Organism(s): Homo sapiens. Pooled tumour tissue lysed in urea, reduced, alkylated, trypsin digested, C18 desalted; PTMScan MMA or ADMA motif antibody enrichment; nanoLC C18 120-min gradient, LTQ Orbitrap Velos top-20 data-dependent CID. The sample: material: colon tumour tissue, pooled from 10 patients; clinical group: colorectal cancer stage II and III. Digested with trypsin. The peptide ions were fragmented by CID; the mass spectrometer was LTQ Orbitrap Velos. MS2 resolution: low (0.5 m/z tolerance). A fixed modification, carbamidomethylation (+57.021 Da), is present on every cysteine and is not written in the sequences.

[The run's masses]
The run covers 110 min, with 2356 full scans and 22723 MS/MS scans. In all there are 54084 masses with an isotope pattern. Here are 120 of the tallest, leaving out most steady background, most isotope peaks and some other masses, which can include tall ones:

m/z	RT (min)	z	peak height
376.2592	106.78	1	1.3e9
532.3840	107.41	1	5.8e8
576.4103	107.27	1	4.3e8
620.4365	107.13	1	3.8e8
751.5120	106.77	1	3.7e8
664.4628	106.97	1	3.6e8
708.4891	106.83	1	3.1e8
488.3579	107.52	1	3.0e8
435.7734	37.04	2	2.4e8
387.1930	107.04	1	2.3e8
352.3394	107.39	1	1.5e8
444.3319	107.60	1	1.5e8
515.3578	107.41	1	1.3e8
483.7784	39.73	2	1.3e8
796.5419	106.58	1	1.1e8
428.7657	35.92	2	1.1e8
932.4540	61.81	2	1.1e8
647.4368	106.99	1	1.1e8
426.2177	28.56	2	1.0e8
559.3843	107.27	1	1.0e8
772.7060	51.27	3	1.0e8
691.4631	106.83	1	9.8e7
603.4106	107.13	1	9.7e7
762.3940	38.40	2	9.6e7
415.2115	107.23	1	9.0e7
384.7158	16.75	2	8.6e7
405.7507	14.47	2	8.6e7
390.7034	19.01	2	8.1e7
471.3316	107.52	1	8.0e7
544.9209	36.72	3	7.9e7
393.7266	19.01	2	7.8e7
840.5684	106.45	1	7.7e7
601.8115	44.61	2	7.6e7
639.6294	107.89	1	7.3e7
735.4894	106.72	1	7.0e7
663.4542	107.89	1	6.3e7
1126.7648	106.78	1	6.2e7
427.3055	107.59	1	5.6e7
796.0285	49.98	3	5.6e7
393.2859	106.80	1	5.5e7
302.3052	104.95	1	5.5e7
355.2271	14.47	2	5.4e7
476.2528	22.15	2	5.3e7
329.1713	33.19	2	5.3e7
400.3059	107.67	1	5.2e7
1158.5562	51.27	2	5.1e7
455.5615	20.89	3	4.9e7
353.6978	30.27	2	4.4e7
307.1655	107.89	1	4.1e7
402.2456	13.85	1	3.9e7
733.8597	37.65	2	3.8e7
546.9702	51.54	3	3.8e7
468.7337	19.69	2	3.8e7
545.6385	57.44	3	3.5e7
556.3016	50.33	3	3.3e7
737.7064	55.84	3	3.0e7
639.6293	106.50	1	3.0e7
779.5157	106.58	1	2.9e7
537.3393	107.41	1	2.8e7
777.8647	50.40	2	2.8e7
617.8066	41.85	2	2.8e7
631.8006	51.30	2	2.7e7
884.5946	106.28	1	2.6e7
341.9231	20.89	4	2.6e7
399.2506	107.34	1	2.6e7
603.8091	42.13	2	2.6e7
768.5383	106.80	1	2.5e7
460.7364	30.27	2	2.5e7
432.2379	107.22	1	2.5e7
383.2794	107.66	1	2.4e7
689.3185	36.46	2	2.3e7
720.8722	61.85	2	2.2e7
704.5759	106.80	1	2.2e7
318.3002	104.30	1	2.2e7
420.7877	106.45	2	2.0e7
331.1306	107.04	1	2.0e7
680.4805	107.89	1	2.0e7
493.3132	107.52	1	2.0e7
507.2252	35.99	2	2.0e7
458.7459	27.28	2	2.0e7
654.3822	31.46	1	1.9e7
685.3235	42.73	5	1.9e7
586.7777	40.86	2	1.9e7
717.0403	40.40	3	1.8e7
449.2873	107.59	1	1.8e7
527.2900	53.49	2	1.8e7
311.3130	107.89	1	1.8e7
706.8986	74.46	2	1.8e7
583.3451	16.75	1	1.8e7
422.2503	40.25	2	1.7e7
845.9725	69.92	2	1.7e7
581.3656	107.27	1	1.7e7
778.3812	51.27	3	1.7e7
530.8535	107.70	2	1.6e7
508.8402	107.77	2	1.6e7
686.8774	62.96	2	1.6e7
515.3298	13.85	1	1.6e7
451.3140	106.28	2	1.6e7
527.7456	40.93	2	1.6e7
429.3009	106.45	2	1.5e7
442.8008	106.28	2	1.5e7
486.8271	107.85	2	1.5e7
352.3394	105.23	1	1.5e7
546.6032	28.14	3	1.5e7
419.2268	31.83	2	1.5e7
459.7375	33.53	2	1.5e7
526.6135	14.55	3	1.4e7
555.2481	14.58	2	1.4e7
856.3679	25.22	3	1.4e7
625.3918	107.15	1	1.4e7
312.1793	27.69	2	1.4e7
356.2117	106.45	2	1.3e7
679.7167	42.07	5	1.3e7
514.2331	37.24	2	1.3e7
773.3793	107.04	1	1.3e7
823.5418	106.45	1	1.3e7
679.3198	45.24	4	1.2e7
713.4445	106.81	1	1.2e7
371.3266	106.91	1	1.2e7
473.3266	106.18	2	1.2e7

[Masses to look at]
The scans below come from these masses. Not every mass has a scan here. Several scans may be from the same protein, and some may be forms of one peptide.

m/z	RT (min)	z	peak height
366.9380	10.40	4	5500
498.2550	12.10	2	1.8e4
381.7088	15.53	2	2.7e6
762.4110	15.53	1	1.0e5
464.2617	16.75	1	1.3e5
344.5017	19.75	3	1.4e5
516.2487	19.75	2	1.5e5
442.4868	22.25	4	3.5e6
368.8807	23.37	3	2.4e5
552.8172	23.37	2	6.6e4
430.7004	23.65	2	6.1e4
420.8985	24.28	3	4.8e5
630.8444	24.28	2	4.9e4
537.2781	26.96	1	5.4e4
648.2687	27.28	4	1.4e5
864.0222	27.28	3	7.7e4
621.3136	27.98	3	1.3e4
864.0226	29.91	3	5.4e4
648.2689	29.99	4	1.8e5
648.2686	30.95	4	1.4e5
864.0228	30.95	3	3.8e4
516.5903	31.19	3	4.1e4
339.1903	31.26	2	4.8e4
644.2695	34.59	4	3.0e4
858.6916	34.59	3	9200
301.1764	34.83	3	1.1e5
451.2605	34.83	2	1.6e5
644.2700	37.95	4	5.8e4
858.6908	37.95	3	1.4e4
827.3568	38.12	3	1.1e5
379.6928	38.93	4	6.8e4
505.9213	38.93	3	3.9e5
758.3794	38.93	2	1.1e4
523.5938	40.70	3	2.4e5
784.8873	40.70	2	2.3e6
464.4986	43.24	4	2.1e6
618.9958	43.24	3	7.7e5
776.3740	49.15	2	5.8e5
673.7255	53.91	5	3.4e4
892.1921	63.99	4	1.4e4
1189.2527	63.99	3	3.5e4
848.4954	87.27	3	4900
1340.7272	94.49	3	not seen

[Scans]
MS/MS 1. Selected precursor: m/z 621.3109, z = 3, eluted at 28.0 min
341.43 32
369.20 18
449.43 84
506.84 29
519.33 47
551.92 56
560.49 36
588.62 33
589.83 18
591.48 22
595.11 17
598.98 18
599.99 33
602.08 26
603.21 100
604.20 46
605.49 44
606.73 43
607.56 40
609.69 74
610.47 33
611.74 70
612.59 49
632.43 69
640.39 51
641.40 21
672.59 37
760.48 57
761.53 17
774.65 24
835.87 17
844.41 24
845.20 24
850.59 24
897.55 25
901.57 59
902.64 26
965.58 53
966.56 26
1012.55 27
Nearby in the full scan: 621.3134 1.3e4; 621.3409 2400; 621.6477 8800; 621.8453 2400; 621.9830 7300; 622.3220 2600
Top candidate: GSR[Methyl]GPGNPLDHQITNER
Chance of being right: 0.99
Protein: Melanoma inhibitory activity protein 2 (MIA2, Q96PC5)
Ions assigned:
341.43 32 n/a
369.20 18 b8^2
449.43 84 y7^2
506.84 29 y8^2
519.33 47 y4
551.92 56 b11^2
560.49 36 n/a
588.62 33 n/a
589.83 18 n/a
591.48 22 n/a
595.11 17 n/a
598.98 18 n/a
599.99 33 n/a
602.08 26 n/a
603.21 100 n/a
604.20 46 n/a
605.49 44 n/a
606.73 43 n/a
607.56 40 n/a
609.69 74 n/a
610.47 33 n/a
611.74 70 y10^2
612.59 49 n/a
632.43 69 y5
640.39 51 b7
641.40 21 b7 13C
672.59 37 b13^2
760.48 57 y6
761.53 17 y6 13C
774.65 24 y14^2
835.87 17 n/a
844.41 24 b16^2
845.20 24 n/a
850.59 24 b9 or y15-H2O^2
897.55 25 y7
901.57 59 n/a
902.64 26 n/a
965.58 53 b10
966.56 26 b10 13C
1012.55 27 y8

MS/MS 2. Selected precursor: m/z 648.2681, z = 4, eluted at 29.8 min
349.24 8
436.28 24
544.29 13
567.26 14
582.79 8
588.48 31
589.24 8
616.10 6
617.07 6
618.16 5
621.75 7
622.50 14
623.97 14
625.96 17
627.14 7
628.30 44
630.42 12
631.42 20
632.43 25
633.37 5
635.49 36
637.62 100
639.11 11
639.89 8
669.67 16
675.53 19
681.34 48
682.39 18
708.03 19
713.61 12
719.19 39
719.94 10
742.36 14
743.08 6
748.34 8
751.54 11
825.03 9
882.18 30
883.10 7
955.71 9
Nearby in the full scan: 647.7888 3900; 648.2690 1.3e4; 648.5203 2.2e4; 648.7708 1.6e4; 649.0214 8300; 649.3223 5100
Top candidate: GPPSR[Methyl]GGHM[Oxidation]DDGGYSM[Oxidation]NFNMSSSR
Chance of being right: 0.90
Protein: RNA-binding motif protein, X chromosome (RBMX, P38159) (or a close relative)
Ions assigned:
349.24 8 y3
436.28 24 y4
544.29 13 n/a
567.26 14 y5
582.79 8 n/a
588.48 31 b17^3
589.24 8 n/a
616.10 6 n/a
617.07 6 n/a
618.16 5 n/a
621.75 7 n/a
622.50 14 n/a
623.97 14 n/a
625.96 17 n/a
627.14 7 n/a
628.30 44 n/a
630.42 12 n/a
631.42 20 n/a
632.43 25 n/a
633.37 5 n/a
635.49 36 n/a
637.62 100 b18^3
639.11 11 n/a
639.89 8 n/a
669.67 16 n/a
675.53 19 n/a
681.34 48 y6
682.39 18 y6 13C
708.03 19 b14^2
713.61 12 n/a
719.19 39 b20^3
719.94 10 n/a
742.36 14 b8-H2O or b15-H2O^2
743.08 6 n/a
748.34 8 n/a
751.54 11 b15^2 or y20^3
825.03 9 b16^2
882.18 30 b17^2
883.10 7 n/a
955.71 9 b18^2

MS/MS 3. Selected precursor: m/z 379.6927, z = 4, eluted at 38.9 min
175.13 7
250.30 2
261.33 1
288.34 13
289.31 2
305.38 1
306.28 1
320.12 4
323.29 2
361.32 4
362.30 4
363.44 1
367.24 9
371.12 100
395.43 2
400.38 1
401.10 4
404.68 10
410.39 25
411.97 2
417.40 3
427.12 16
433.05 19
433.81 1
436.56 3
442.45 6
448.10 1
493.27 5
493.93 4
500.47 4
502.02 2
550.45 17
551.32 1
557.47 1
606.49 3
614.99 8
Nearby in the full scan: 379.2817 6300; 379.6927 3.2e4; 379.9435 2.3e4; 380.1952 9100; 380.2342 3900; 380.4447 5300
Top candidate: QQLEESRNENLR
Chance of being right: 0.95
Protein: Centriole and centriolar satellite protein OFD1 (OFD1, O75665)
Ions assigned:
175.13 7 y1
250.30 2 n/a
261.33 1 n/a
288.34 13 y2
289.31 2 n/a
305.38 1 n/a
306.28 1 n/a
320.12 4 n/a
323.29 2 n/a
361.32 4 n/a
362.30 4 n/a
363.44 1 n/a
367.24 9 n/a
371.12 100 n/a
395.43 2 n/a
400.38 1 n/a
401.10 4 n/a
404.68 10 n/a
410.39 25 n/a
411.97 2 n/a
417.40 3 n/a
427.12 16 b7-H2O^2
433.05 19 n/a
433.81 1 n/a
436.56 3 n/a
442.45 6 n/a
448.10 1 n/a
493.27 5 b8^2
493.93 4 n/a
500.47 4 n/a
502.02 2 n/a
550.45 17 n/a
551.32 1 n/a
557.47 1 n/a
606.49 3 n/a
614.99 8 b10^2

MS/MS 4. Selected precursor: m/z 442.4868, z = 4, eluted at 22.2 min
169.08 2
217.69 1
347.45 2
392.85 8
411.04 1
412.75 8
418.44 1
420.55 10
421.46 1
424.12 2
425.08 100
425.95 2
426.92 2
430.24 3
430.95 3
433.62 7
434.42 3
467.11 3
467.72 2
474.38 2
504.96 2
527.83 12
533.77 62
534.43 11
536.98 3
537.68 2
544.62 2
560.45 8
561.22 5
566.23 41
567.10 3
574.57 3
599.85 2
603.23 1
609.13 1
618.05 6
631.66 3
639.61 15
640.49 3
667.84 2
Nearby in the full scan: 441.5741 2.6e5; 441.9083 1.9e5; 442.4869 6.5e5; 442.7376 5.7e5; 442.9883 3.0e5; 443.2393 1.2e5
Top candidate: APSIHGGSGGR[Methyl]GVSVSSAR[Methyl]
Chance of being right: 0.65
Protein: Keratin, type I cytoskeletal 19 (KRT19, P08727) (or a close relative), if the peptide is right
Ions assigned:
169.08 2 n/a
217.69 1 n/a
347.45 2 n/a
392.85 8 n/a
411.04 1 n/a
412.75 8 n/a
418.44 1 n/a
420.55 10 n/a
421.46 1 n/a
424.12 2 n/a
425.08 100 n/a
425.95 2 n/a
426.92 2 n/a
430.24 3 n/a
430.95 3 n/a
433.62 7 n/a
434.42 3 n/a
467.11 3 n/a
467.72 2 n/a
474.38 2 n/a
504.96 2 n/a
527.83 12 y17-H2O^3
533.77 62 y17^3
534.43 11 n/a
536.98 3 n/a
537.68 2 n/a
544.62 2 n/a
560.45 8 n/a
561.22 5 n/a
566.23 41 y18^3
567.10 3 n/a
574.57 3 n/a
599.85 2 n/a
603.23 1 n/a
609.13 1 n/a
618.05 6 b14^2
631.66 3 n/a
639.61 15 n/a
640.49 3 n/a
667.84 2 n/a

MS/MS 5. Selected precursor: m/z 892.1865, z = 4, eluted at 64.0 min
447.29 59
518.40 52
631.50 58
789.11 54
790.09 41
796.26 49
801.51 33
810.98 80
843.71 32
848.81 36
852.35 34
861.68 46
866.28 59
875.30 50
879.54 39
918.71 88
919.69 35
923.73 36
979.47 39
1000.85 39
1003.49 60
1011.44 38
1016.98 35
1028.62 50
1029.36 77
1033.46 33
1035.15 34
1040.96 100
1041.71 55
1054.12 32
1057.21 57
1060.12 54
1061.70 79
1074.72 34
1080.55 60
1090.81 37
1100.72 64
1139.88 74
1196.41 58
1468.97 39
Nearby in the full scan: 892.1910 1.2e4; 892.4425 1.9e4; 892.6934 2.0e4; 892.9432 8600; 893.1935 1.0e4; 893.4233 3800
Top candidate: GVSVSSAR[Methyl]FVSSSSSGAYGGGYGGVLTASDGLLAGNEK
Chance of being right: 0.90
Protein: Keratin, type I cytoskeletal 19 (KRT19, P08727) (or a close relative)
Ions assigned:
447.29 59 y4
518.40 52 y5
631.50 58 y6
789.11 54 n/a
790.09 41 n/a
796.26 49 n/a
801.51 33 y8
810.98 80 n/a
843.71 32 n/a
848.81 36 n/a
852.35 34 n/a
861.68 46 y18^2
866.28 59 b18^2
875.30 50 n/a
879.54 39 n/a
918.71 88 y20^2
919.69 35 n/a
923.73 36 n/a
979.47 39 n/a
1000.85 39 n/a
1003.49 60 y10
1011.44 38 n/a
1016.98 35 n/a
1028.62 50 n/a
1029.36 77 n/a
1033.46 33 b22^2
1035.15 34 n/a
1040.96 100 n/a
1041.71 55 n/a
1054.12 32 n/a
1057.21 57 n/a
1060.12 54 n/a
1061.70 79 b23^2
1074.72 34 y11
1080.55 60 n/a
1090.81 37 n/a
1100.72 64 n/a
1139.88 74 b25^2
1196.41 58 b26^2
1468.97 39 n/a

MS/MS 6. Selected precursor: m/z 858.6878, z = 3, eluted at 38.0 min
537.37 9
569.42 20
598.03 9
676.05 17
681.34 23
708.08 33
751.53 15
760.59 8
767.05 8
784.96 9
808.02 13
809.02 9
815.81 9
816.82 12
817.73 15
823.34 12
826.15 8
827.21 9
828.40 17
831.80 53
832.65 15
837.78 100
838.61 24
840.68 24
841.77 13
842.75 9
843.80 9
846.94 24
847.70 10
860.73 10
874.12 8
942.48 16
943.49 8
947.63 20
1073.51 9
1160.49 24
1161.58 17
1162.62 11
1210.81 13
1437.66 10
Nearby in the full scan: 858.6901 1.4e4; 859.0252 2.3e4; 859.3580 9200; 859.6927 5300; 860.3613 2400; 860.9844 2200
Compared with scan 2, this peptide measures about 16.00 Da lighter. Recurring here: scan 2's b14^2 and y6. Moved by the same mass, divided by the ion's charge: that scan's b16^2 to 816.82, b17^2 to 874.12, b18^2 to 947.63.
Top candidate: GPPSR[Methyl]GGHM[Oxidation]DDGGYSMNFNMSSSR
Chance of being right: 0.90
Protein: RNA-binding motif protein, X chromosome (RBMX, P38159) (or a close relative)
Ions assigned:
537.37 9 y9^2
569.42 20 b11^2
598.03 9 b12^2
676.05 17 n/a
681.34 23 y6
708.08 33 b14^2
751.53 15 b15^2
760.59 8 b8
767.05 8 n/a
784.96 9 n/a
808.02 13 n/a
809.02 9 n/a
815.81 9 n/a
816.82 12 b16^2
817.73 15 n/a
823.34 12 n/a
826.15 8 y15-NH3^2
827.21 9 n/a
828.40 17 y7
831.80 53 n/a
832.65 15 n/a
837.78 100 n/a
838.61 24 n/a
840.68 24 n/a
841.77 13 n/a
842.75 9 n/a
843.80 9 n/a
846.94 24 n/a
847.70 10 n/a
860.73 10 n/a
874.12 8 b17^2
942.48 16 y8
943.49 8 y8 13C
947.63 20 b18^2
1073.51 9 y9
1160.49 24 y10
1161.58 17 y10 13C
1162.62 11 n/a
1210.81 13 y22^2
1437.66 10 y13

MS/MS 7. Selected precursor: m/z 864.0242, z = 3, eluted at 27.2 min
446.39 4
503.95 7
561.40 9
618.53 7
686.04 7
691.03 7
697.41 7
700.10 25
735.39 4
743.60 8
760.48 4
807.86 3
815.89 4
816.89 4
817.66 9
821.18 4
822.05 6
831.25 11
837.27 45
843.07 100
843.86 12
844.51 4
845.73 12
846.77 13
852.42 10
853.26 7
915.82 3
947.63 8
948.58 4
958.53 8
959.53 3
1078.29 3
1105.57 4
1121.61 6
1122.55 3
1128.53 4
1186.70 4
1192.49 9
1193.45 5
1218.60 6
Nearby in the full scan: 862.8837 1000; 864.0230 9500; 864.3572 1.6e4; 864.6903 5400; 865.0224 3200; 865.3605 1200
Compared with scan 6, the neutral mass is about 16.01 Da heavier. Shared peaks include scan 6's b8, b16^2 and b18^2. Shifted by that mass: that scan's y6 to 697.41, y7 to 844.51, y8 to 958.53.
Top candidate: GPPSR[Methyl]GGHMDDGGYSM[Oxidation]NFNM[Oxidation]SSSR
Chance of being right: 0.99
Protein: RNA-binding motif protein, X chromosome (RBMX, P38159) (or a close relative)
Ions assigned:
446.39 4 b9^2
503.95 7 b10^2
561.40 9 b11^2
618.53 7 b13^2
686.04 7 n/a
691.03 7 n/a
697.41 7 y6
700.10 25 b14^2
735.39 4 y13^2
743.60 8 b15^2
760.48 4 b8
807.86 3 n/a
815.89 4 n/a
816.89 4 b16^2
817.66 9 n/a
821.18 4 n/a
822.05 6 n/a
831.25 11 n/a
837.27 45 n/a
843.07 100 n/a
843.86 12 n/a
844.51 4 y7
845.73 12 n/a
846.77 13 n/a
852.42 10 n/a
853.26 7 n/a
915.82 3 n/a
947.63 8 b18^2
948.58 4 n/a
958.53 8 y8
959.53 3 y8 13C
1078.29 3 b20^2
1105.57 4 y9
1121.61 6 n/a
1122.55 3 n/a
1128.53 4 n/a
1186.70 4 n/a
1192.49 9 y10
1193.45 5 y10 13C
1218.60 6 n/a

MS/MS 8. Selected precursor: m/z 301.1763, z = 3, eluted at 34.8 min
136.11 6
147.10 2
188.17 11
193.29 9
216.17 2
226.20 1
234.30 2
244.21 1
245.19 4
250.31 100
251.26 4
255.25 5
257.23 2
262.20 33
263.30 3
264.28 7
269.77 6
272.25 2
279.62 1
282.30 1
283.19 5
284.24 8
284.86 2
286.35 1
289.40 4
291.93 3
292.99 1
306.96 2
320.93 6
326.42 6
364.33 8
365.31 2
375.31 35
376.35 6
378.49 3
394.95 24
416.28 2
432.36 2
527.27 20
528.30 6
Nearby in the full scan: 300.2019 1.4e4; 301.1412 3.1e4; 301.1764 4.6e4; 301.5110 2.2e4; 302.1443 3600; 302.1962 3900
Top candidate: IHIYLDK
Chance of being right: 0.99
Protein: RNA-binding protein EWS (EWSR1, Q01844)
Ions assigned:
136.11 6 imm. Y
147.10 2 y1
188.17 11 y3^2
193.29 9 n/a
216.17 2 n/a
226.20 1 n/a
234.30 2 n/a
244.21 1 n/a
245.19 4 y2-NH3
250.31 100 n/a
251.26 4 n/a
255.25 5 n/a
257.23 2 n/a
262.20 33 y2
263.30 3 n/a
264.28 7 b4^2
269.77 6 y4^2
272.25 2 n/a
279.62 1 n/a
282.30 1 n/a
283.19 5 n/a
284.24 8 n/a
284.86 2 n/a
286.35 1 n/a
289.40 4 n/a
291.93 3 n/a
292.99 1 n/a
306.96 2 n/a
320.93 6 b5^2
326.42 6 y5^2
364.33 8 b3
365.31 2 b3 13C
375.31 35 y3
376.35 6 y3 13C
378.49 3 n/a
394.95 24 y6^2
416.28 2 n/a
432.36 2 n/a
527.27 20 b4
528.30 6 b4 13C

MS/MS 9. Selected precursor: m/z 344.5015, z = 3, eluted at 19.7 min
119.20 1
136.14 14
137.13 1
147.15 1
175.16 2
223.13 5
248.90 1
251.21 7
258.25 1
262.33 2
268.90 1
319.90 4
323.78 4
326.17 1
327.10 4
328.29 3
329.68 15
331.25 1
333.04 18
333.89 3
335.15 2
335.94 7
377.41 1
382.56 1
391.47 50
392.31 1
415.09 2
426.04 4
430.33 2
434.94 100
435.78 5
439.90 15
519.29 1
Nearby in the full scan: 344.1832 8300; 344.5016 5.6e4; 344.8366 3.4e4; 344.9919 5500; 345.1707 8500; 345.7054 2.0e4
Top candidate: YSDR[Methyl]FSSR
Chance of being right: 0.98
Protein: Serine/arginine-rich splicing factor 5 (SRSF5, Q13243)
Ions assigned:
119.20 1 n/a
136.14 14 imm. Y
137.13 1 n/a
147.15 1 n/a
175.16 2 n/a
223.13 5 n/a
248.90 1 n/a
251.21 7 b2
258.25 1 n/a
262.33 2 y2
268.90 1 n/a
319.90 4 n/a
323.78 4 n/a
326.17 1 n/a
327.10 4 n/a
328.29 3 n/a
329.68 15 n/a
331.25 1 n/a
333.04 18 n/a
333.89 3 n/a
335.15 2 n/a
335.94 7 n/a
377.41 1 n/a
382.56 1 n/a
391.47 50 y6^2
392.31 1 n/a
415.09 2 n/a
426.04 4 n/a
430.33 2 n/a
434.94 100 y7^2
435.78 5 n/a
439.90 15 n/a
519.29 1 n/a

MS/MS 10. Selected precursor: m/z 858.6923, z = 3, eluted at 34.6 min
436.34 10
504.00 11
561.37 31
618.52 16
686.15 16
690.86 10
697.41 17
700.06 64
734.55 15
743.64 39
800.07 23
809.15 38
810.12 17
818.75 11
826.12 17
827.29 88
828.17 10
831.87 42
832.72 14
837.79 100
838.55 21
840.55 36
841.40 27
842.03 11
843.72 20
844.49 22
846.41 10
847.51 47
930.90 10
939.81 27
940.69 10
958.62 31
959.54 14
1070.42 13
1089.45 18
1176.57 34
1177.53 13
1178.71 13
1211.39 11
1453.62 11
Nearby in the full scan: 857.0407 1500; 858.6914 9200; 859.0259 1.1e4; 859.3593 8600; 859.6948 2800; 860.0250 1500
Compared with scan 7, the neutral mass is about 16.00 Da lighter. The peaks in common include that scan's b10^2, b11^2, b13^2, b14^2, b15^2, y6, y7 and y8. Shifted by that mass, divided by the ion's charge: that scan's b16^2 to 809.15, b18^2 to 939.81, b20^2 to 1070.42, y9 to 1089.45, y10 to 1176.57.
Top candidate: GPPSR[Methyl]GGHMDDGGYSMNFNM[Oxidation]SSSR
Chance of being right: 0.90
Protein: RNA-binding motif protein, X chromosome (RBMX, P38159) (or a close relative)
Ions assigned:
436.34 10 y4
504.00 11 b10^2
561.37 31 b11^2
618.52 16 b13^2
686.15 16 n/a
690.86 10 n/a
697.41 17 y6
700.06 64 b14^2
734.55 15 b15-H2O^2
743.64 39 b15^2
800.07 23 b16-H2O^2
809.15 38 b16^2
810.12 17 n/a
818.75 11 n/a
826.12 17 n/a
827.29 88 n/a
828.17 10 n/a
831.87 42 n/a
832.72 14 n/a
837.79 100 n/a
838.55 21 n/a
840.55 36 n/a
841.40 27 n/a
842.03 11 n/a
843.72 20 n/a
844.49 22 y7
846.41 10 n/a
847.51 47 n/a
930.90 10 n/a
939.81 27 b18^2
940.69 10 n/a
958.62 31 y8
959.54 14 y8 13C
1070.42 13 b20^2
1089.45 18 y9
1176.57 34 y10
1177.53 13 y10 13C
1178.71 13 n/a
1211.39 11 n/a
1453.62 11 y13

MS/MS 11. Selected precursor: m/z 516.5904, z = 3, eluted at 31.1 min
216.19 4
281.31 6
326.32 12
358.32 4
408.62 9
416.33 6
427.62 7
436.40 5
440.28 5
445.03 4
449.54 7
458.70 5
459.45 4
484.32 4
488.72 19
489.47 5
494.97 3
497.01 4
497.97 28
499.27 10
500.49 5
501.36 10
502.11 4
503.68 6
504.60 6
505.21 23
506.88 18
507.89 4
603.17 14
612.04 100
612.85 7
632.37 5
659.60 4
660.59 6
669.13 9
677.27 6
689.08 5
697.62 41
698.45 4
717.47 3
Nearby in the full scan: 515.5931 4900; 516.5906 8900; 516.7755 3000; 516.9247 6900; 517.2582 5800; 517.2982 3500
Top candidate: GPGNPLDHQITNER
Chance of being right: 0.90
Protein: Melanoma inhibitory activity protein 2 (MIA2, Q96PC5) (or a close relative)
Ions assigned:
216.19 4 n/a
281.31 6 n/a
326.32 12 b7^2 or b4
358.32 4 n/a
408.62 9 y10^3
416.33 6 n/a
427.62 7 n/a
436.40 5 n/a
440.28 5 n/a
445.03 4 n/a
449.54 7 n/a
458.70 5 b9^2
459.45 4 n/a
484.32 4 n/a
488.72 19 n/a
489.47 5 n/a
494.97 3 n/a
497.01 4 n/a
497.97 28 y8-H2O^2 or y13^3
499.27 10 n/a
500.49 5 n/a
501.36 10 y4-H2O
502.11 4 n/a
503.68 6 n/a
504.60 6 n/a
505.21 23 n/a
506.88 18 n/a
507.89 4 n/a
603.17 14 n/a
612.04 100 y10^2
612.85 7 n/a
632.37 5 y5
659.60 4 n/a
660.59 6 n/a
669.13 9 y11^2
677.27 6 n/a
689.08 5 n/a
697.62 41 y12^2
698.45 4 n/a
717.47 3 n/a

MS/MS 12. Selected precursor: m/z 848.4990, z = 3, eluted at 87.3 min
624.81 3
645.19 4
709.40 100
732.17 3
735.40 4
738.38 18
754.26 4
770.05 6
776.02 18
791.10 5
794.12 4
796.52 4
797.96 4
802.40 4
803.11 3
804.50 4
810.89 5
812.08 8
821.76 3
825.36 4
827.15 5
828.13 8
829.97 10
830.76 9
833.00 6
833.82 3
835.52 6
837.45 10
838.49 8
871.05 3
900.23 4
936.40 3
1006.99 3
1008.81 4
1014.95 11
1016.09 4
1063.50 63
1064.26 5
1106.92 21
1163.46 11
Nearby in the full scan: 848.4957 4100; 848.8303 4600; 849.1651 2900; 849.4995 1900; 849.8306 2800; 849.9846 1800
Top candidate: AFLSPPTLLEGPLR[Methyl]LSPLLPGGGGR[Methyl]
Chance of being right: 0.80
Protein: Melanoma inhibitory activity protein 2 (MIA2, Q96PC5), if the peptide is right
Ions assigned:
624.81 3 n/a
645.19 4 n/a
709.40 100 y14^2 or y21^3
732.17 3 n/a
735.40 4 n/a
738.38 18 y22^3 or y15^2
754.26 4 n/a
770.05 6 n/a
776.02 18 y23^3
791.10 5 n/a
794.12 4 n/a
796.52 4 n/a
797.96 4 n/a
802.40 4 n/a
803.11 3 n/a
804.50 4 n/a
810.89 5 n/a
812.08 8 n/a
821.76 3 n/a
825.36 4 n/a
827.15 5 n/a
828.13 8 n/a
829.97 10 n/a
830.76 9 n/a
833.00 6 n/a
833.82 3 n/a
835.52 6 n/a
837.45 10 y9
838.49 8 n/a
871.05 3 n/a
900.23 4 n/a
936.40 3 n/a
1006.99 3 n/a
1008.81 4 n/a
1014.95 11 y20^2
1016.09 4 n/a
1063.50 63 y21^2
1064.26 5 n/a
1106.92 21 y22^2
1163.46 11 y23^2

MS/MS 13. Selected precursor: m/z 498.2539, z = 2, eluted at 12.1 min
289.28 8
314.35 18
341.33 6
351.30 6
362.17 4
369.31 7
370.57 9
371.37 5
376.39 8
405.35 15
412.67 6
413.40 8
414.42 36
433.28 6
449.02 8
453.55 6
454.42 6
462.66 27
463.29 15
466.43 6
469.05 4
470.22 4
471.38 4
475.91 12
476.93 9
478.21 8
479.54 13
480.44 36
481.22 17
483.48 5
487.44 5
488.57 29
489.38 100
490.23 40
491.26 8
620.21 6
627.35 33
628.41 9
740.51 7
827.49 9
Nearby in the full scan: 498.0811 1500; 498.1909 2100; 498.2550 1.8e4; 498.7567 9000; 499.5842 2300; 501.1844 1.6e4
Top candidate: APSIHGGSGGR
Chance of being right: 0.99
Protein: Keratin, type I cytoskeletal 19 (KRT19, P08727) (or a close relative)
Ions assigned:
289.28 8 y3
314.35 18 y7^2
341.33 6 a4
351.30 6 b4-H2O
362.17 4 n/a
369.31 7 b4
370.57 9 n/a
371.37 5 n/a
376.39 8 y4
405.35 15 y9-H2O^2
412.67 6 n/a
413.40 8 n/a
414.42 36 y9^2
433.28 6 y5
449.02 8 n/a
453.55 6 n/a
454.42 6 n/a
462.66 27 n/a
463.29 15 n/a
466.43 6 n/a
469.05 4 n/a
470.22 4 n/a
471.38 4 n/a
475.91 12 n/a
476.93 9 n/a
478.21 8 n/a
479.54 13 n/a
480.44 36 n/a
481.22 17 n/a
483.48 5 n/a
487.44 5 n/a
488.57 29 n/a
489.38 100 parent-H2O^2
490.23 40 n/a
491.26 8 n/a
620.21 6 n/a
627.35 33 y7
628.41 9 y7 13C
740.51 7 y8
827.49 9 y9

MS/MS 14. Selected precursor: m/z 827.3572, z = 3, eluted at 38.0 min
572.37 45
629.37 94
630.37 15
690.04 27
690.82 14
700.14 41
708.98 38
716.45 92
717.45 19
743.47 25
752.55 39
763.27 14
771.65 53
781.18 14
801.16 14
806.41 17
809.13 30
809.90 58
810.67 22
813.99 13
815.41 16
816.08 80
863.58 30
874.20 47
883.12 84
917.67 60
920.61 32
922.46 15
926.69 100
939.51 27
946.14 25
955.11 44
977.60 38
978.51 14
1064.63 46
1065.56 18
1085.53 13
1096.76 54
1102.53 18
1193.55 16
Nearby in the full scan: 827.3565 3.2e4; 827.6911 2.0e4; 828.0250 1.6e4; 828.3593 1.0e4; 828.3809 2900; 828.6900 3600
Top candidate: QDHPSSMGVYGQESGGFSGPGENR
Chance of being right: 0.90
Protein: RNA-binding protein EWS (EWSR1, Q01844)
Ions assigned:
572.37 45 y5
629.37 94 y6
630.37 15 y6 13C
690.04 27 y14^2
690.82 14 n/a
700.14 41 n/a
708.98 38 b13^2
716.45 92 y7
717.45 19 y7 13C
743.47 25 b14-H2O^2
752.55 39 b14^2
763.27 14 n/a
771.65 53 y15^2
781.18 14 b15^2
801.16 14 n/a
806.41 17 n/a
809.13 30 n/a
809.90 58 n/a
810.67 22 n/a
813.99 13 n/a
815.41 16 n/a
816.08 80 n/a
863.58 30 y8
874.20 47 n/a
883.12 84 b17^2
917.67 60 b18-H2O^2
920.61 32 y9
922.46 15 b9-NH3
926.69 100 b18^2
939.51 27 b9
946.14 25 b19-H2O^2
955.11 44 b19^2
977.60 38 y10
978.51 14 y10 13C
1064.63 46 y11
1065.56 18 y11 13C
1085.53 13 b10-NH3
1096.76 54 b22^2
1102.53 18 b10
1193.55 16 y12

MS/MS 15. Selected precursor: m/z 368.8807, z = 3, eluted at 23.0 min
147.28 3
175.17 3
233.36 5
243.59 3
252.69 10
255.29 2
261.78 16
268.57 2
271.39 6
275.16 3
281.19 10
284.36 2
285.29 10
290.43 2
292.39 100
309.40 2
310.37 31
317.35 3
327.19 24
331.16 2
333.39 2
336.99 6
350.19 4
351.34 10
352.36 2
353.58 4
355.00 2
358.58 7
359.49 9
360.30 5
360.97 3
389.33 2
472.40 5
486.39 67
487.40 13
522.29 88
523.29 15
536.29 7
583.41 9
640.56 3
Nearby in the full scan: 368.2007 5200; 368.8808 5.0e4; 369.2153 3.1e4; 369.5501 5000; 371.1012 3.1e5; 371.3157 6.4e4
Top candidate: RGGPPGPPISR[Methyl]
Chance of being right: 0.99
Protein: Eukaryotic translation initiation factor 4 gamma 1 (EIF4G1, Q04637)
Ions assigned:
147.28 3 n/a
175.17 3 n/a
233.36 5 b5^2
243.59 3 n/a
252.69 10 b6-H2O^2
255.29 2 n/a
261.78 16 b6^2
268.57 2 n/a
271.39 6 b3
275.16 3 n/a
281.19 10 n/a
284.36 2 n/a
285.29 10 n/a
290.43 2 n/a
292.39 100 y5^2
309.40 2 n/a
310.37 31 b7^2
317.35 3 n/a
327.19 24 n/a
331.16 2 n/a
333.39 2 n/a
336.99 6 n/a
350.19 4 n/a
351.34 10 b4-NH3
352.36 2 b4-NH3 13C
353.58 4 n/a
355.00 2 n/a
358.58 7 n/a
359.49 9 n/a
360.30 5 n/a
360.97 3 n/a
389.33 2 y3
472.40 5 n/a
486.39 67 y4
487.40 13 y4 13C
522.29 88 b6
523.29 15 b6 13C
536.29 7 n/a
583.41 9 y5
640.56 3 y6

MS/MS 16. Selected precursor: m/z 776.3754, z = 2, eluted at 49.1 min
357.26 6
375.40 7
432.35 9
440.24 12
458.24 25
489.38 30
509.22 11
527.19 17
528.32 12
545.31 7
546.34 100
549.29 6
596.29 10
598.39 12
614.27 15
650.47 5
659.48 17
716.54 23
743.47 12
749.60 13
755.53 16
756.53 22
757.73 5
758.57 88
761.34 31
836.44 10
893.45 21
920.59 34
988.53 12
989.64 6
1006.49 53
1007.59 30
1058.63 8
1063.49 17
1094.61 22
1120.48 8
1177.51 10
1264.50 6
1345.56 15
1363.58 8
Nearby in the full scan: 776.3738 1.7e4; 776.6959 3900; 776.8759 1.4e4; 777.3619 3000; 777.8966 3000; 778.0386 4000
Top candidate: [Gln->pyro-Glu]-QSSATSSFGGLGGGSVR[Methyl]
Chance of being right: 0.99
Protein: Keratin, type I cytoskeletal 19 (KRT19, P08727) (or a close relative)
Ions assigned:
357.26 6 n/a
375.40 7 y3
432.35 9 y4
440.24 12 b5-H2O
458.24 25 b5
489.38 30 y5
509.22 11 n/a
527.19 17 b6-H2O
528.32 12 n/a
545.31 7 b6
546.34 100 y6
549.29 6 n/a
596.29 10 n/a
598.39 12 y13^2
614.27 15 b7-H2O
650.47 5 n/a
659.48 17 y7
716.54 23 y8
743.47 12 n/a
749.60 13 n/a
755.53 16 y9-H2O
756.53 22 y9-NH3
757.73 5 n/a
758.57 88 n/a
761.34 31 b8-H2O
836.44 10 b9
893.45 21 b10
920.59 34 y10
988.53 12 b11-H2O
989.64 6 n/a
1006.49 53 b11
1007.59 30 y11
1058.63 8 n/a
1063.49 17 b12
1094.61 22 y12
1120.48 8 b13
1177.51 10 b14
1264.50 6 b15
1345.56 15 n/a
1363.58 8 b16

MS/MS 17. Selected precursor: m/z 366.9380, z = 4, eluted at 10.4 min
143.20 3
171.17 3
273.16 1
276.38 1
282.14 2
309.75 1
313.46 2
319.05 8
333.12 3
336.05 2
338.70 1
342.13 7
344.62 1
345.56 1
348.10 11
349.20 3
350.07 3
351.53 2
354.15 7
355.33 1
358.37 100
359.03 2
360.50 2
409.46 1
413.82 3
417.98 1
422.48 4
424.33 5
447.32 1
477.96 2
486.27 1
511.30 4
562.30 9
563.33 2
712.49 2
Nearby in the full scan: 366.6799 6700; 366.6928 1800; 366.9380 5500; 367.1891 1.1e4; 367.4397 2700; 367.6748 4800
Top candidate: no confident match

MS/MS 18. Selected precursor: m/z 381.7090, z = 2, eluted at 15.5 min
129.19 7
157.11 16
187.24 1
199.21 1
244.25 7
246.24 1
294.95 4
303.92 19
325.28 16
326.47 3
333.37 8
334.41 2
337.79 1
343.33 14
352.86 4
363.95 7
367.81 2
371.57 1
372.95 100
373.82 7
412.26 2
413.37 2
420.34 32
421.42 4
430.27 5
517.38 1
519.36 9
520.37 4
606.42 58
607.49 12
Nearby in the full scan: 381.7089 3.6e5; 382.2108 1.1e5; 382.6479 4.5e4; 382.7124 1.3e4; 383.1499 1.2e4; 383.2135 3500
Top candidate: GVSVSSAR
Chance of being right: 0.99
Protein: Keratin, type I cytoskeletal 19 (KRT19, P08727) (or a close relative)
Ions assigned:
129.19 7 a2
157.11 16 b2
187.24 1 n/a
199.21 1 n/a
244.25 7 b3
246.24 1 y2
294.95 4 n/a
303.92 19 y6^2
325.28 16 b4-H2O
326.47 3 n/a
333.37 8 y3
334.41 2 n/a
337.79 1 n/a
343.33 14 b4
352.86 4 n/a
363.95 7 n/a
367.81 2 n/a
371.57 1 n/a
372.95 100 parent-H2O^2
373.82 7 n/a
412.26 2 b5-H2O
413.37 2 n/a
420.34 32 y4
421.42 4 y4 13C
430.27 5 b5
517.38 1 b6
519.36 9 y5
520.37 4 y5 13C
606.42 58 y6
607.49 12 y6 13C

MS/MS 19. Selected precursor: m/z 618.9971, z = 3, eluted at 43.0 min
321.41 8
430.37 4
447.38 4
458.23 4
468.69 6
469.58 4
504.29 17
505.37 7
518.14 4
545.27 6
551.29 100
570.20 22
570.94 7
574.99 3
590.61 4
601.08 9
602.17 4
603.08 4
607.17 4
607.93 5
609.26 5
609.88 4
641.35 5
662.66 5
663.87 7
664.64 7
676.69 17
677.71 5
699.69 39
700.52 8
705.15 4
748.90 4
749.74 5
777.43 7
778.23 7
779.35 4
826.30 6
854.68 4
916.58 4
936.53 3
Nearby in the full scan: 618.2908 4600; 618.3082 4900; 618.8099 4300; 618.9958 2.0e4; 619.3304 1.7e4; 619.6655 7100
Top candidate: FGPGVAFR[Methyl]APSIHGGSGGR[Methyl]
Chance of being right: 0.85
Protein: Keratin, type I cytoskeletal 19 (KRT19, P08727) (or a close relative)
Ions assigned:
321.41 8 n/a
430.37 4 n/a
447.38 4 y5
458.23 4 b5
468.69 6 n/a
469.58 4 n/a
504.29 17 y6
505.37 7 n/a
518.14 4 n/a
545.27 6 n/a
551.29 100 b11^2 or y17^3
570.20 22 y18^3
570.94 7 n/a
574.99 3 n/a
590.61 4 n/a
601.08 9 n/a
602.17 4 n/a
603.08 4 n/a
607.17 4 n/a
607.93 5 b12^2
609.26 5 n/a
609.88 4 n/a
641.35 5 y7
662.66 5 n/a
663.87 7 y13^2
664.64 7 n/a
676.69 17 b13^2
677.71 5 n/a
699.69 39 y14^2
700.52 8 n/a
705.15 4 b14^2
748.90 4 y15^2
749.74 5 n/a
777.43 7 n/a
778.23 7 n/a
779.35 4 n/a
826.30 6 n/a
854.68 4 y18^2
916.58 4 n/a
936.53 3 n/a

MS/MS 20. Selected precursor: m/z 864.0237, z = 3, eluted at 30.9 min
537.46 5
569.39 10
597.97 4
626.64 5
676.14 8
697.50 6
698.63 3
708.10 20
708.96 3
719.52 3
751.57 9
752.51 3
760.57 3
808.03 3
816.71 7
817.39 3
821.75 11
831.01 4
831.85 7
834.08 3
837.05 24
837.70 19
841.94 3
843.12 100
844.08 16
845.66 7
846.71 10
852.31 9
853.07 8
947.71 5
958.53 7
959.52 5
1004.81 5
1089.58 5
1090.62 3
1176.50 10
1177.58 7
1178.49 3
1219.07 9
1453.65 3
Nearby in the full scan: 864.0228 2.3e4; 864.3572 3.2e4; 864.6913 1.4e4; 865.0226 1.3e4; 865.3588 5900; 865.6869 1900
Same precursor as scan 7, but 4 min later. A modification may sit on another residue here, which would move the fragments between the two sites. Recurring here: scan 7's b8, b18^2, y6 and y8.
Top candidate: GPPSR[Methyl]GGHM[Oxidation]DDGGYSMNFNM[Oxidation]SSSR
Chance of being right: 0.90
Protein: RNA-binding motif protein, X chromosome (RBMX, P38159) (or a close relative)
Ions assigned:
537.46 5 n/a
569.39 10 b11^2
597.97 4 b12^2
626.64 5 n/a
676.14 8 n/a
697.50 6 y6
698.63 3 y6 13C
708.10 20 b14^2
708.96 3 n/a
719.52 3 n/a
751.57 9 b15^2 or y20^3
752.51 3 n/a
760.57 3 b8
808.03 3 b16-H2O^2
816.71 7 n/a
817.39 3 n/a
821.75 11 n/a
831.01 4 n/a
831.85 7 n/a
834.08 3 n/a
837.05 24 n/a
837.70 19 n/a
841.94 3 n/a
843.12 100 n/a
844.08 16 n/a
845.66 7 n/a
846.71 10 n/a
852.31 9 n/a
853.07 8 n/a
947.71 5 b18^2
958.53 7 y8
959.52 5 y8 13C
1004.81 5 n/a
1089.58 5 y9
1090.62 3 y9 13C
1176.50 10 y10
1177.58 7 n/a
1178.49 3 n/a
1219.07 9 n/a
1453.65 3 y13

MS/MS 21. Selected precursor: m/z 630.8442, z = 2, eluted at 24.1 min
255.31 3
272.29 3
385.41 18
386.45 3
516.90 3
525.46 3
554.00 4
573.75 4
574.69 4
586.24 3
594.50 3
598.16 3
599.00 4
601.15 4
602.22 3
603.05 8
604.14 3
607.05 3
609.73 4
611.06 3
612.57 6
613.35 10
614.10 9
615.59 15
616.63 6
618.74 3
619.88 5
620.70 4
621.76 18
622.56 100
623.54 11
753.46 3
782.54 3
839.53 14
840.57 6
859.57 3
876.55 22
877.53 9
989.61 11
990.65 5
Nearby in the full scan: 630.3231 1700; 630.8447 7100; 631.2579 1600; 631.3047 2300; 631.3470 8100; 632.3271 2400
Top candidate: GPPR[Methyl]GGPGGELPR
Chance of being right: 0.99
Protein: Eukaryotic translation initiation factor 4 gamma 1 (EIF4G1, Q04637)
Ions assigned:
255.31 3 y2-NH3
272.29 3 y2
385.41 18 y3
386.45 3 y3 13C
516.90 3 n/a
525.46 3 n/a
554.00 4 y11^2
573.75 4 n/a
574.69 4 n/a
586.24 3 n/a
594.50 3 n/a
598.16 3 n/a
599.00 4 n/a
601.15 4 n/a
602.22 3 n/a
603.05 8 n/a
604.14 3 n/a
607.05 3 n/a
609.73 4 n/a
611.06 3 n/a
612.57 6 n/a
613.35 10 n/a
614.10 9 n/a
615.59 15 b7-H2O
616.63 6 b7-H2O 13C
618.74 3 n/a
619.88 5 n/a
620.70 4 n/a
621.76 18 parent-H2O^2
622.56 100 n/a
623.54 11 n/a
753.46 3 n/a
782.54 3 y8
839.53 14 y9
840.57 6 y9 13C
859.57 3 b10-NH3
876.55 22 b10
877.53 9 b10 13C
989.61 11 b11
990.65 5 b11 13C

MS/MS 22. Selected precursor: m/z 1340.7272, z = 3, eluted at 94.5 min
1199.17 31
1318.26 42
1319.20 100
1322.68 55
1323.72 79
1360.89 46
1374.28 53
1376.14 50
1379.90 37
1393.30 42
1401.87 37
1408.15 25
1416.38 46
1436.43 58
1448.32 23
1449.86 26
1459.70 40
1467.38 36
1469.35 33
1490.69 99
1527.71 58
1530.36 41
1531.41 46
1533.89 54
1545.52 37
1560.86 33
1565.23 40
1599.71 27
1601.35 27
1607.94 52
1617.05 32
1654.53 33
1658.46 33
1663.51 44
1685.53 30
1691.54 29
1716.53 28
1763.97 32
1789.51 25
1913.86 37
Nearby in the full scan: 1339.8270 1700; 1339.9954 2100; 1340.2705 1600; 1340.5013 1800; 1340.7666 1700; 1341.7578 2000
Top candidate: none found

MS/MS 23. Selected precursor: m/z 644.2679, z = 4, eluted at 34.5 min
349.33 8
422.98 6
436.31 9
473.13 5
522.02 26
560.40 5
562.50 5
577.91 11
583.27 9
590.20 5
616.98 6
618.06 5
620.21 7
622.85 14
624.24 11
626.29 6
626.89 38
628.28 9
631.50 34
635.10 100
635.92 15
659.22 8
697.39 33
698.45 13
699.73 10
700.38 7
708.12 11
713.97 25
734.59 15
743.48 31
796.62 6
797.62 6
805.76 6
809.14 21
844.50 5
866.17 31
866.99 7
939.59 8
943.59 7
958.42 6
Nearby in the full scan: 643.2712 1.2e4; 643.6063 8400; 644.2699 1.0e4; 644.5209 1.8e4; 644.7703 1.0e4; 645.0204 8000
Same neutral mass as scan 10, in a different charge state and at about the same time. The peaks in common include that scan's b14^2, b15^2, b16^2, b18^2, y4, y6, y7 and y8.
Top candidate: GPPSR[Methyl]GGHMDDGGYSMNFNM[Oxidation]SSSR
Chance of being right: 0.90
Protein: RNA-binding motif protein, X chromosome (RBMX, P38159) (or a close relative)
Ions assigned:
349.33 8 n/a
422.98 6 y7^2
436.31 9 y4
473.13 5 n/a
522.02 26 n/a
560.40 5 n/a
562.50 5 n/a
577.91 11 b17^3
583.27 9 y5
590.20 5 n/a
616.98 6 n/a
618.06 5 n/a
620.21 7 n/a
622.85 14 n/a
624.24 11 n/a
626.29 6 n/a
626.89 38 b18^3
628.28 9 n/a
631.50 34 n/a
635.10 100 n/a
635.92 15 n/a
659.22 8 n/a
697.39 33 y6
698.45 13 y6 13C
699.73 10 b14^2
700.38 7 n/a
708.12 11 n/a
713.97 25 b20^3
734.59 15 b15-H2O^2
743.48 31 b15^2
796.62 6 n/a
797.62 6 n/a
805.76 6 n/a
809.14 21 b16^2
844.50 5 y7
866.17 31 b17^2
866.99 7 n/a
939.59 8 b18^2
943.59 7 n/a
958.42 6 y8

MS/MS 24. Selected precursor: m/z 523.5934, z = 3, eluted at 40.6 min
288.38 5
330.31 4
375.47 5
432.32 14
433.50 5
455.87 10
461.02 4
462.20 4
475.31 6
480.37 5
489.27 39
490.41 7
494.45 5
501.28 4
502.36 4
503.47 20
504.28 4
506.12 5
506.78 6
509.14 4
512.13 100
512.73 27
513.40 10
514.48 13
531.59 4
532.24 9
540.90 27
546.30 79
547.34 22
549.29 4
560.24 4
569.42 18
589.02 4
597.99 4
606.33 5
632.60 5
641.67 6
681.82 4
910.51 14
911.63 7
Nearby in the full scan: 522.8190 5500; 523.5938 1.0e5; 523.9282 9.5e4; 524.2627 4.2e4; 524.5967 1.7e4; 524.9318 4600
Compared with scan 16, the neutral mass is about 17.02 Da heavier. The peaks in common include scan 16's y3, y4, y5 and y6. Shifted by that mass: scan 16's b5 to 475.31, b10 to 910.51.
Top candidate: QSSATSSFGGLGGGSVR[Methyl]
Chance of being right: 0.99
Protein: Keratin, type I cytoskeletal 19 (KRT19, P08727) (or a close relative)
Ions assigned:
288.38 5 y2
330.31 4 y7^2
375.47 5 y3
432.32 14 y4
433.50 5 y4 13C
455.87 10 b10^2
461.02 4 y10^2
462.20 4 n/a
475.31 6 b5
480.37 5 n/a
489.27 39 y5
490.41 7 y5 13C
494.45 5 n/a
501.28 4 n/a
502.36 4 n/a
503.47 20 b11-H2O^2
504.28 4 n/a
506.12 5 n/a
506.78 6 n/a
509.14 4 n/a
512.13 100 b11^2
512.73 27 n/a
513.40 10 n/a
514.48 13 n/a
531.59 4 n/a
532.24 9 b12-H2O^2 or b12-NH3^2
540.90 27 b12^2
546.30 79 y6
547.34 22 y6 13C
549.29 4 n/a
560.24 4 n/a
569.42 18 b13^2
589.02 4 n/a
597.99 4 b14^2
606.33 5 n/a
632.60 5 n/a
641.67 6 n/a
681.82 4 n/a
910.51 14 b10
911.63 7 b10 13C

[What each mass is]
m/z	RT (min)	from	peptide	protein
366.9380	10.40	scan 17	not assigned	-
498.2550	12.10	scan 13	APSIHGGSGGR	KRT19 (or a close relative)
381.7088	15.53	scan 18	GVSVSSAR	KRT19 (or a close relative)
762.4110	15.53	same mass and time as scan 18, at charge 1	GVSVSSAR	KRT19 (or a close relative)
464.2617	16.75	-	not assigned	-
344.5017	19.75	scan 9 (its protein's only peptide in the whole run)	YSDR[Methyl]FSSR	SRSF5 (rests on one peptide)
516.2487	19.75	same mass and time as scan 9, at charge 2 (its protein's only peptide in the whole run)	YSDR[Methyl]FSSR	SRSF5 (rests on one peptide)
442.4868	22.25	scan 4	APSIHGGSGGR[Methyl]GVSVSSAR[Methyl] (uncertain)	KRT19 (or a close relative), if the peptide is right
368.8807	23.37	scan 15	RGGPPGPPISR[Methyl]	EIF4G1
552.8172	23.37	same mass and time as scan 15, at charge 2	RGGPPGPPISR[Methyl]	EIF4G1
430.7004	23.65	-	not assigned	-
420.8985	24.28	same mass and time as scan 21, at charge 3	GPPR[Methyl]GGPGGELPR	EIF4G1
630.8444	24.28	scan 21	GPPR[Methyl]GGPGGELPR	EIF4G1
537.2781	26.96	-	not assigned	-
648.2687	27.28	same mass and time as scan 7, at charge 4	GPPSR[Methyl]GGHMDDGGYSM[Oxidation]NFNM[Oxidation]SSSR	RBMX (or a close relative)
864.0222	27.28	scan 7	GPPSR[Methyl]GGHMDDGGYSM[Oxidation]NFNM[Oxidation]SSSR	RBMX (or a close relative)
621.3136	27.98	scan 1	GSR[Methyl]GPGNPLDHQITNER	MIA2
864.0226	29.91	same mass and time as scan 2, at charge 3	GPPSR[Methyl]GGHM[Oxidation]DDGGYSM[Oxidation]NFNMSSSR	RBMX (or a close relative)
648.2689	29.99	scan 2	GPPSR[Methyl]GGHM[Oxidation]DDGGYSM[Oxidation]NFNMSSSR	RBMX (or a close relative)
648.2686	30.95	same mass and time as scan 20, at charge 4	GPPSR[Methyl]GGHM[Oxidation]DDGGYSMNFNM[Oxidation]SSSR	RBMX (or a close relative)
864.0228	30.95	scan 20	GPPSR[Methyl]GGHM[Oxidation]DDGGYSMNFNM[Oxidation]SSSR	RBMX (or a close relative)
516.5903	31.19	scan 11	GPGNPLDHQITNER	MIA2 (or a close relative)
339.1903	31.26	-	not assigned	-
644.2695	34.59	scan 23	GPPSR[Methyl]GGHMDDGGYSMNFNM[Oxidation]SSSR	RBMX (or a close relative)
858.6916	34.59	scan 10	GPPSR[Methyl]GGHMDDGGYSMNFNM[Oxidation]SSSR	RBMX (or a close relative)
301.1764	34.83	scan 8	IHIYLDK	EWSR1
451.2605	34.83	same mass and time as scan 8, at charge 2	IHIYLDK	EWSR1
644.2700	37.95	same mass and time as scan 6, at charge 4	GPPSR[Methyl]GGHM[Oxidation]DDGGYSMNFNMSSSR	RBMX (or a close relative)
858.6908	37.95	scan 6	GPPSR[Methyl]GGHM[Oxidation]DDGGYSMNFNMSSSR	RBMX (or a close relative)
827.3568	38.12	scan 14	QDHPSSMGVYGQESGGFSGPGENR	EWSR1
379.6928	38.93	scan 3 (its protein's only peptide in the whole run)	QQLEESRNENLR	OFD1 (rests on one peptide)
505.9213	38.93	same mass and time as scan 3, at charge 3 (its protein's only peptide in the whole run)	QQLEESRNENLR	OFD1 (rests on one peptide)
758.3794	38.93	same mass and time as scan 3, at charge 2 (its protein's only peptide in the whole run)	QQLEESRNENLR	OFD1 (rests on one peptide)
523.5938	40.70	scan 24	QSSATSSFGGLGGGSVR[Methyl]	KRT19 (or a close relative)
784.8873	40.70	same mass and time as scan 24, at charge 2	QSSATSSFGGLGGGSVR[Methyl]	KRT19 (or a close relative)
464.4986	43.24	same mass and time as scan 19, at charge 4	FGPGVAFR[Methyl]APSIHGGSGGR[Methyl]	KRT19 (or a close relative)
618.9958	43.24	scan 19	FGPGVAFR[Methyl]APSIHGGSGGR[Methyl]	KRT19 (or a close relative)
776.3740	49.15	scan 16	[Gln->pyro-Glu]-QSSATSSFGGLGGGSVR[Methyl]	KRT19 (or a close relative)
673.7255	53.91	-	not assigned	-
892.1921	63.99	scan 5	GVSVSSAR[Methyl]FVSSSSSGAYGGGYGGVLTASDGLLAGNEK	KRT19 (or a close relative)
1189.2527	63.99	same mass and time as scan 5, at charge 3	GVSVSSAR[Methyl]FVSSSSSGAYGGGYGGVLTASDGLLAGNEK	KRT19 (or a close relative)
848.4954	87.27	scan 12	AFLSPPTLLEGPLR[Methyl]LSPLLPGGGGR[Methyl] (uncertain)	MIA2, if the peptide is right
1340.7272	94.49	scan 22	not assigned	-

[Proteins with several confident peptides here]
- Scans 1 and 11: 2 peptides of Melanoma inhibitory activity protein 2 (MIA2, Q96PC5). These scans cover residues 1166-1182 of its 1412 residues. 1 of the peptides could also come from a close relative. Scan 12 may belong here too.
- Scans 5, 13, 16, 18, 19 and 24: 5 peptides of Keratin, type I cytoskeletal 19 (KRT19, P08727). These scans cover residues 8-81 of its 400 residues. Scan 4 may belong here too.
- Scans 8 and 14: 2 peptides of RNA-binding protein EWS (EWSR1, Q01844). These scans cover residues 269-292 and 398-404 of its 656 residues.
- Scans 15 and 21: 2 peptides of Eukaryotic translation initiation factor 4 gamma 1 (EIF4G1, Q04637). These scans cover residues 682-694 and 1032-1042 of its 1599 residues.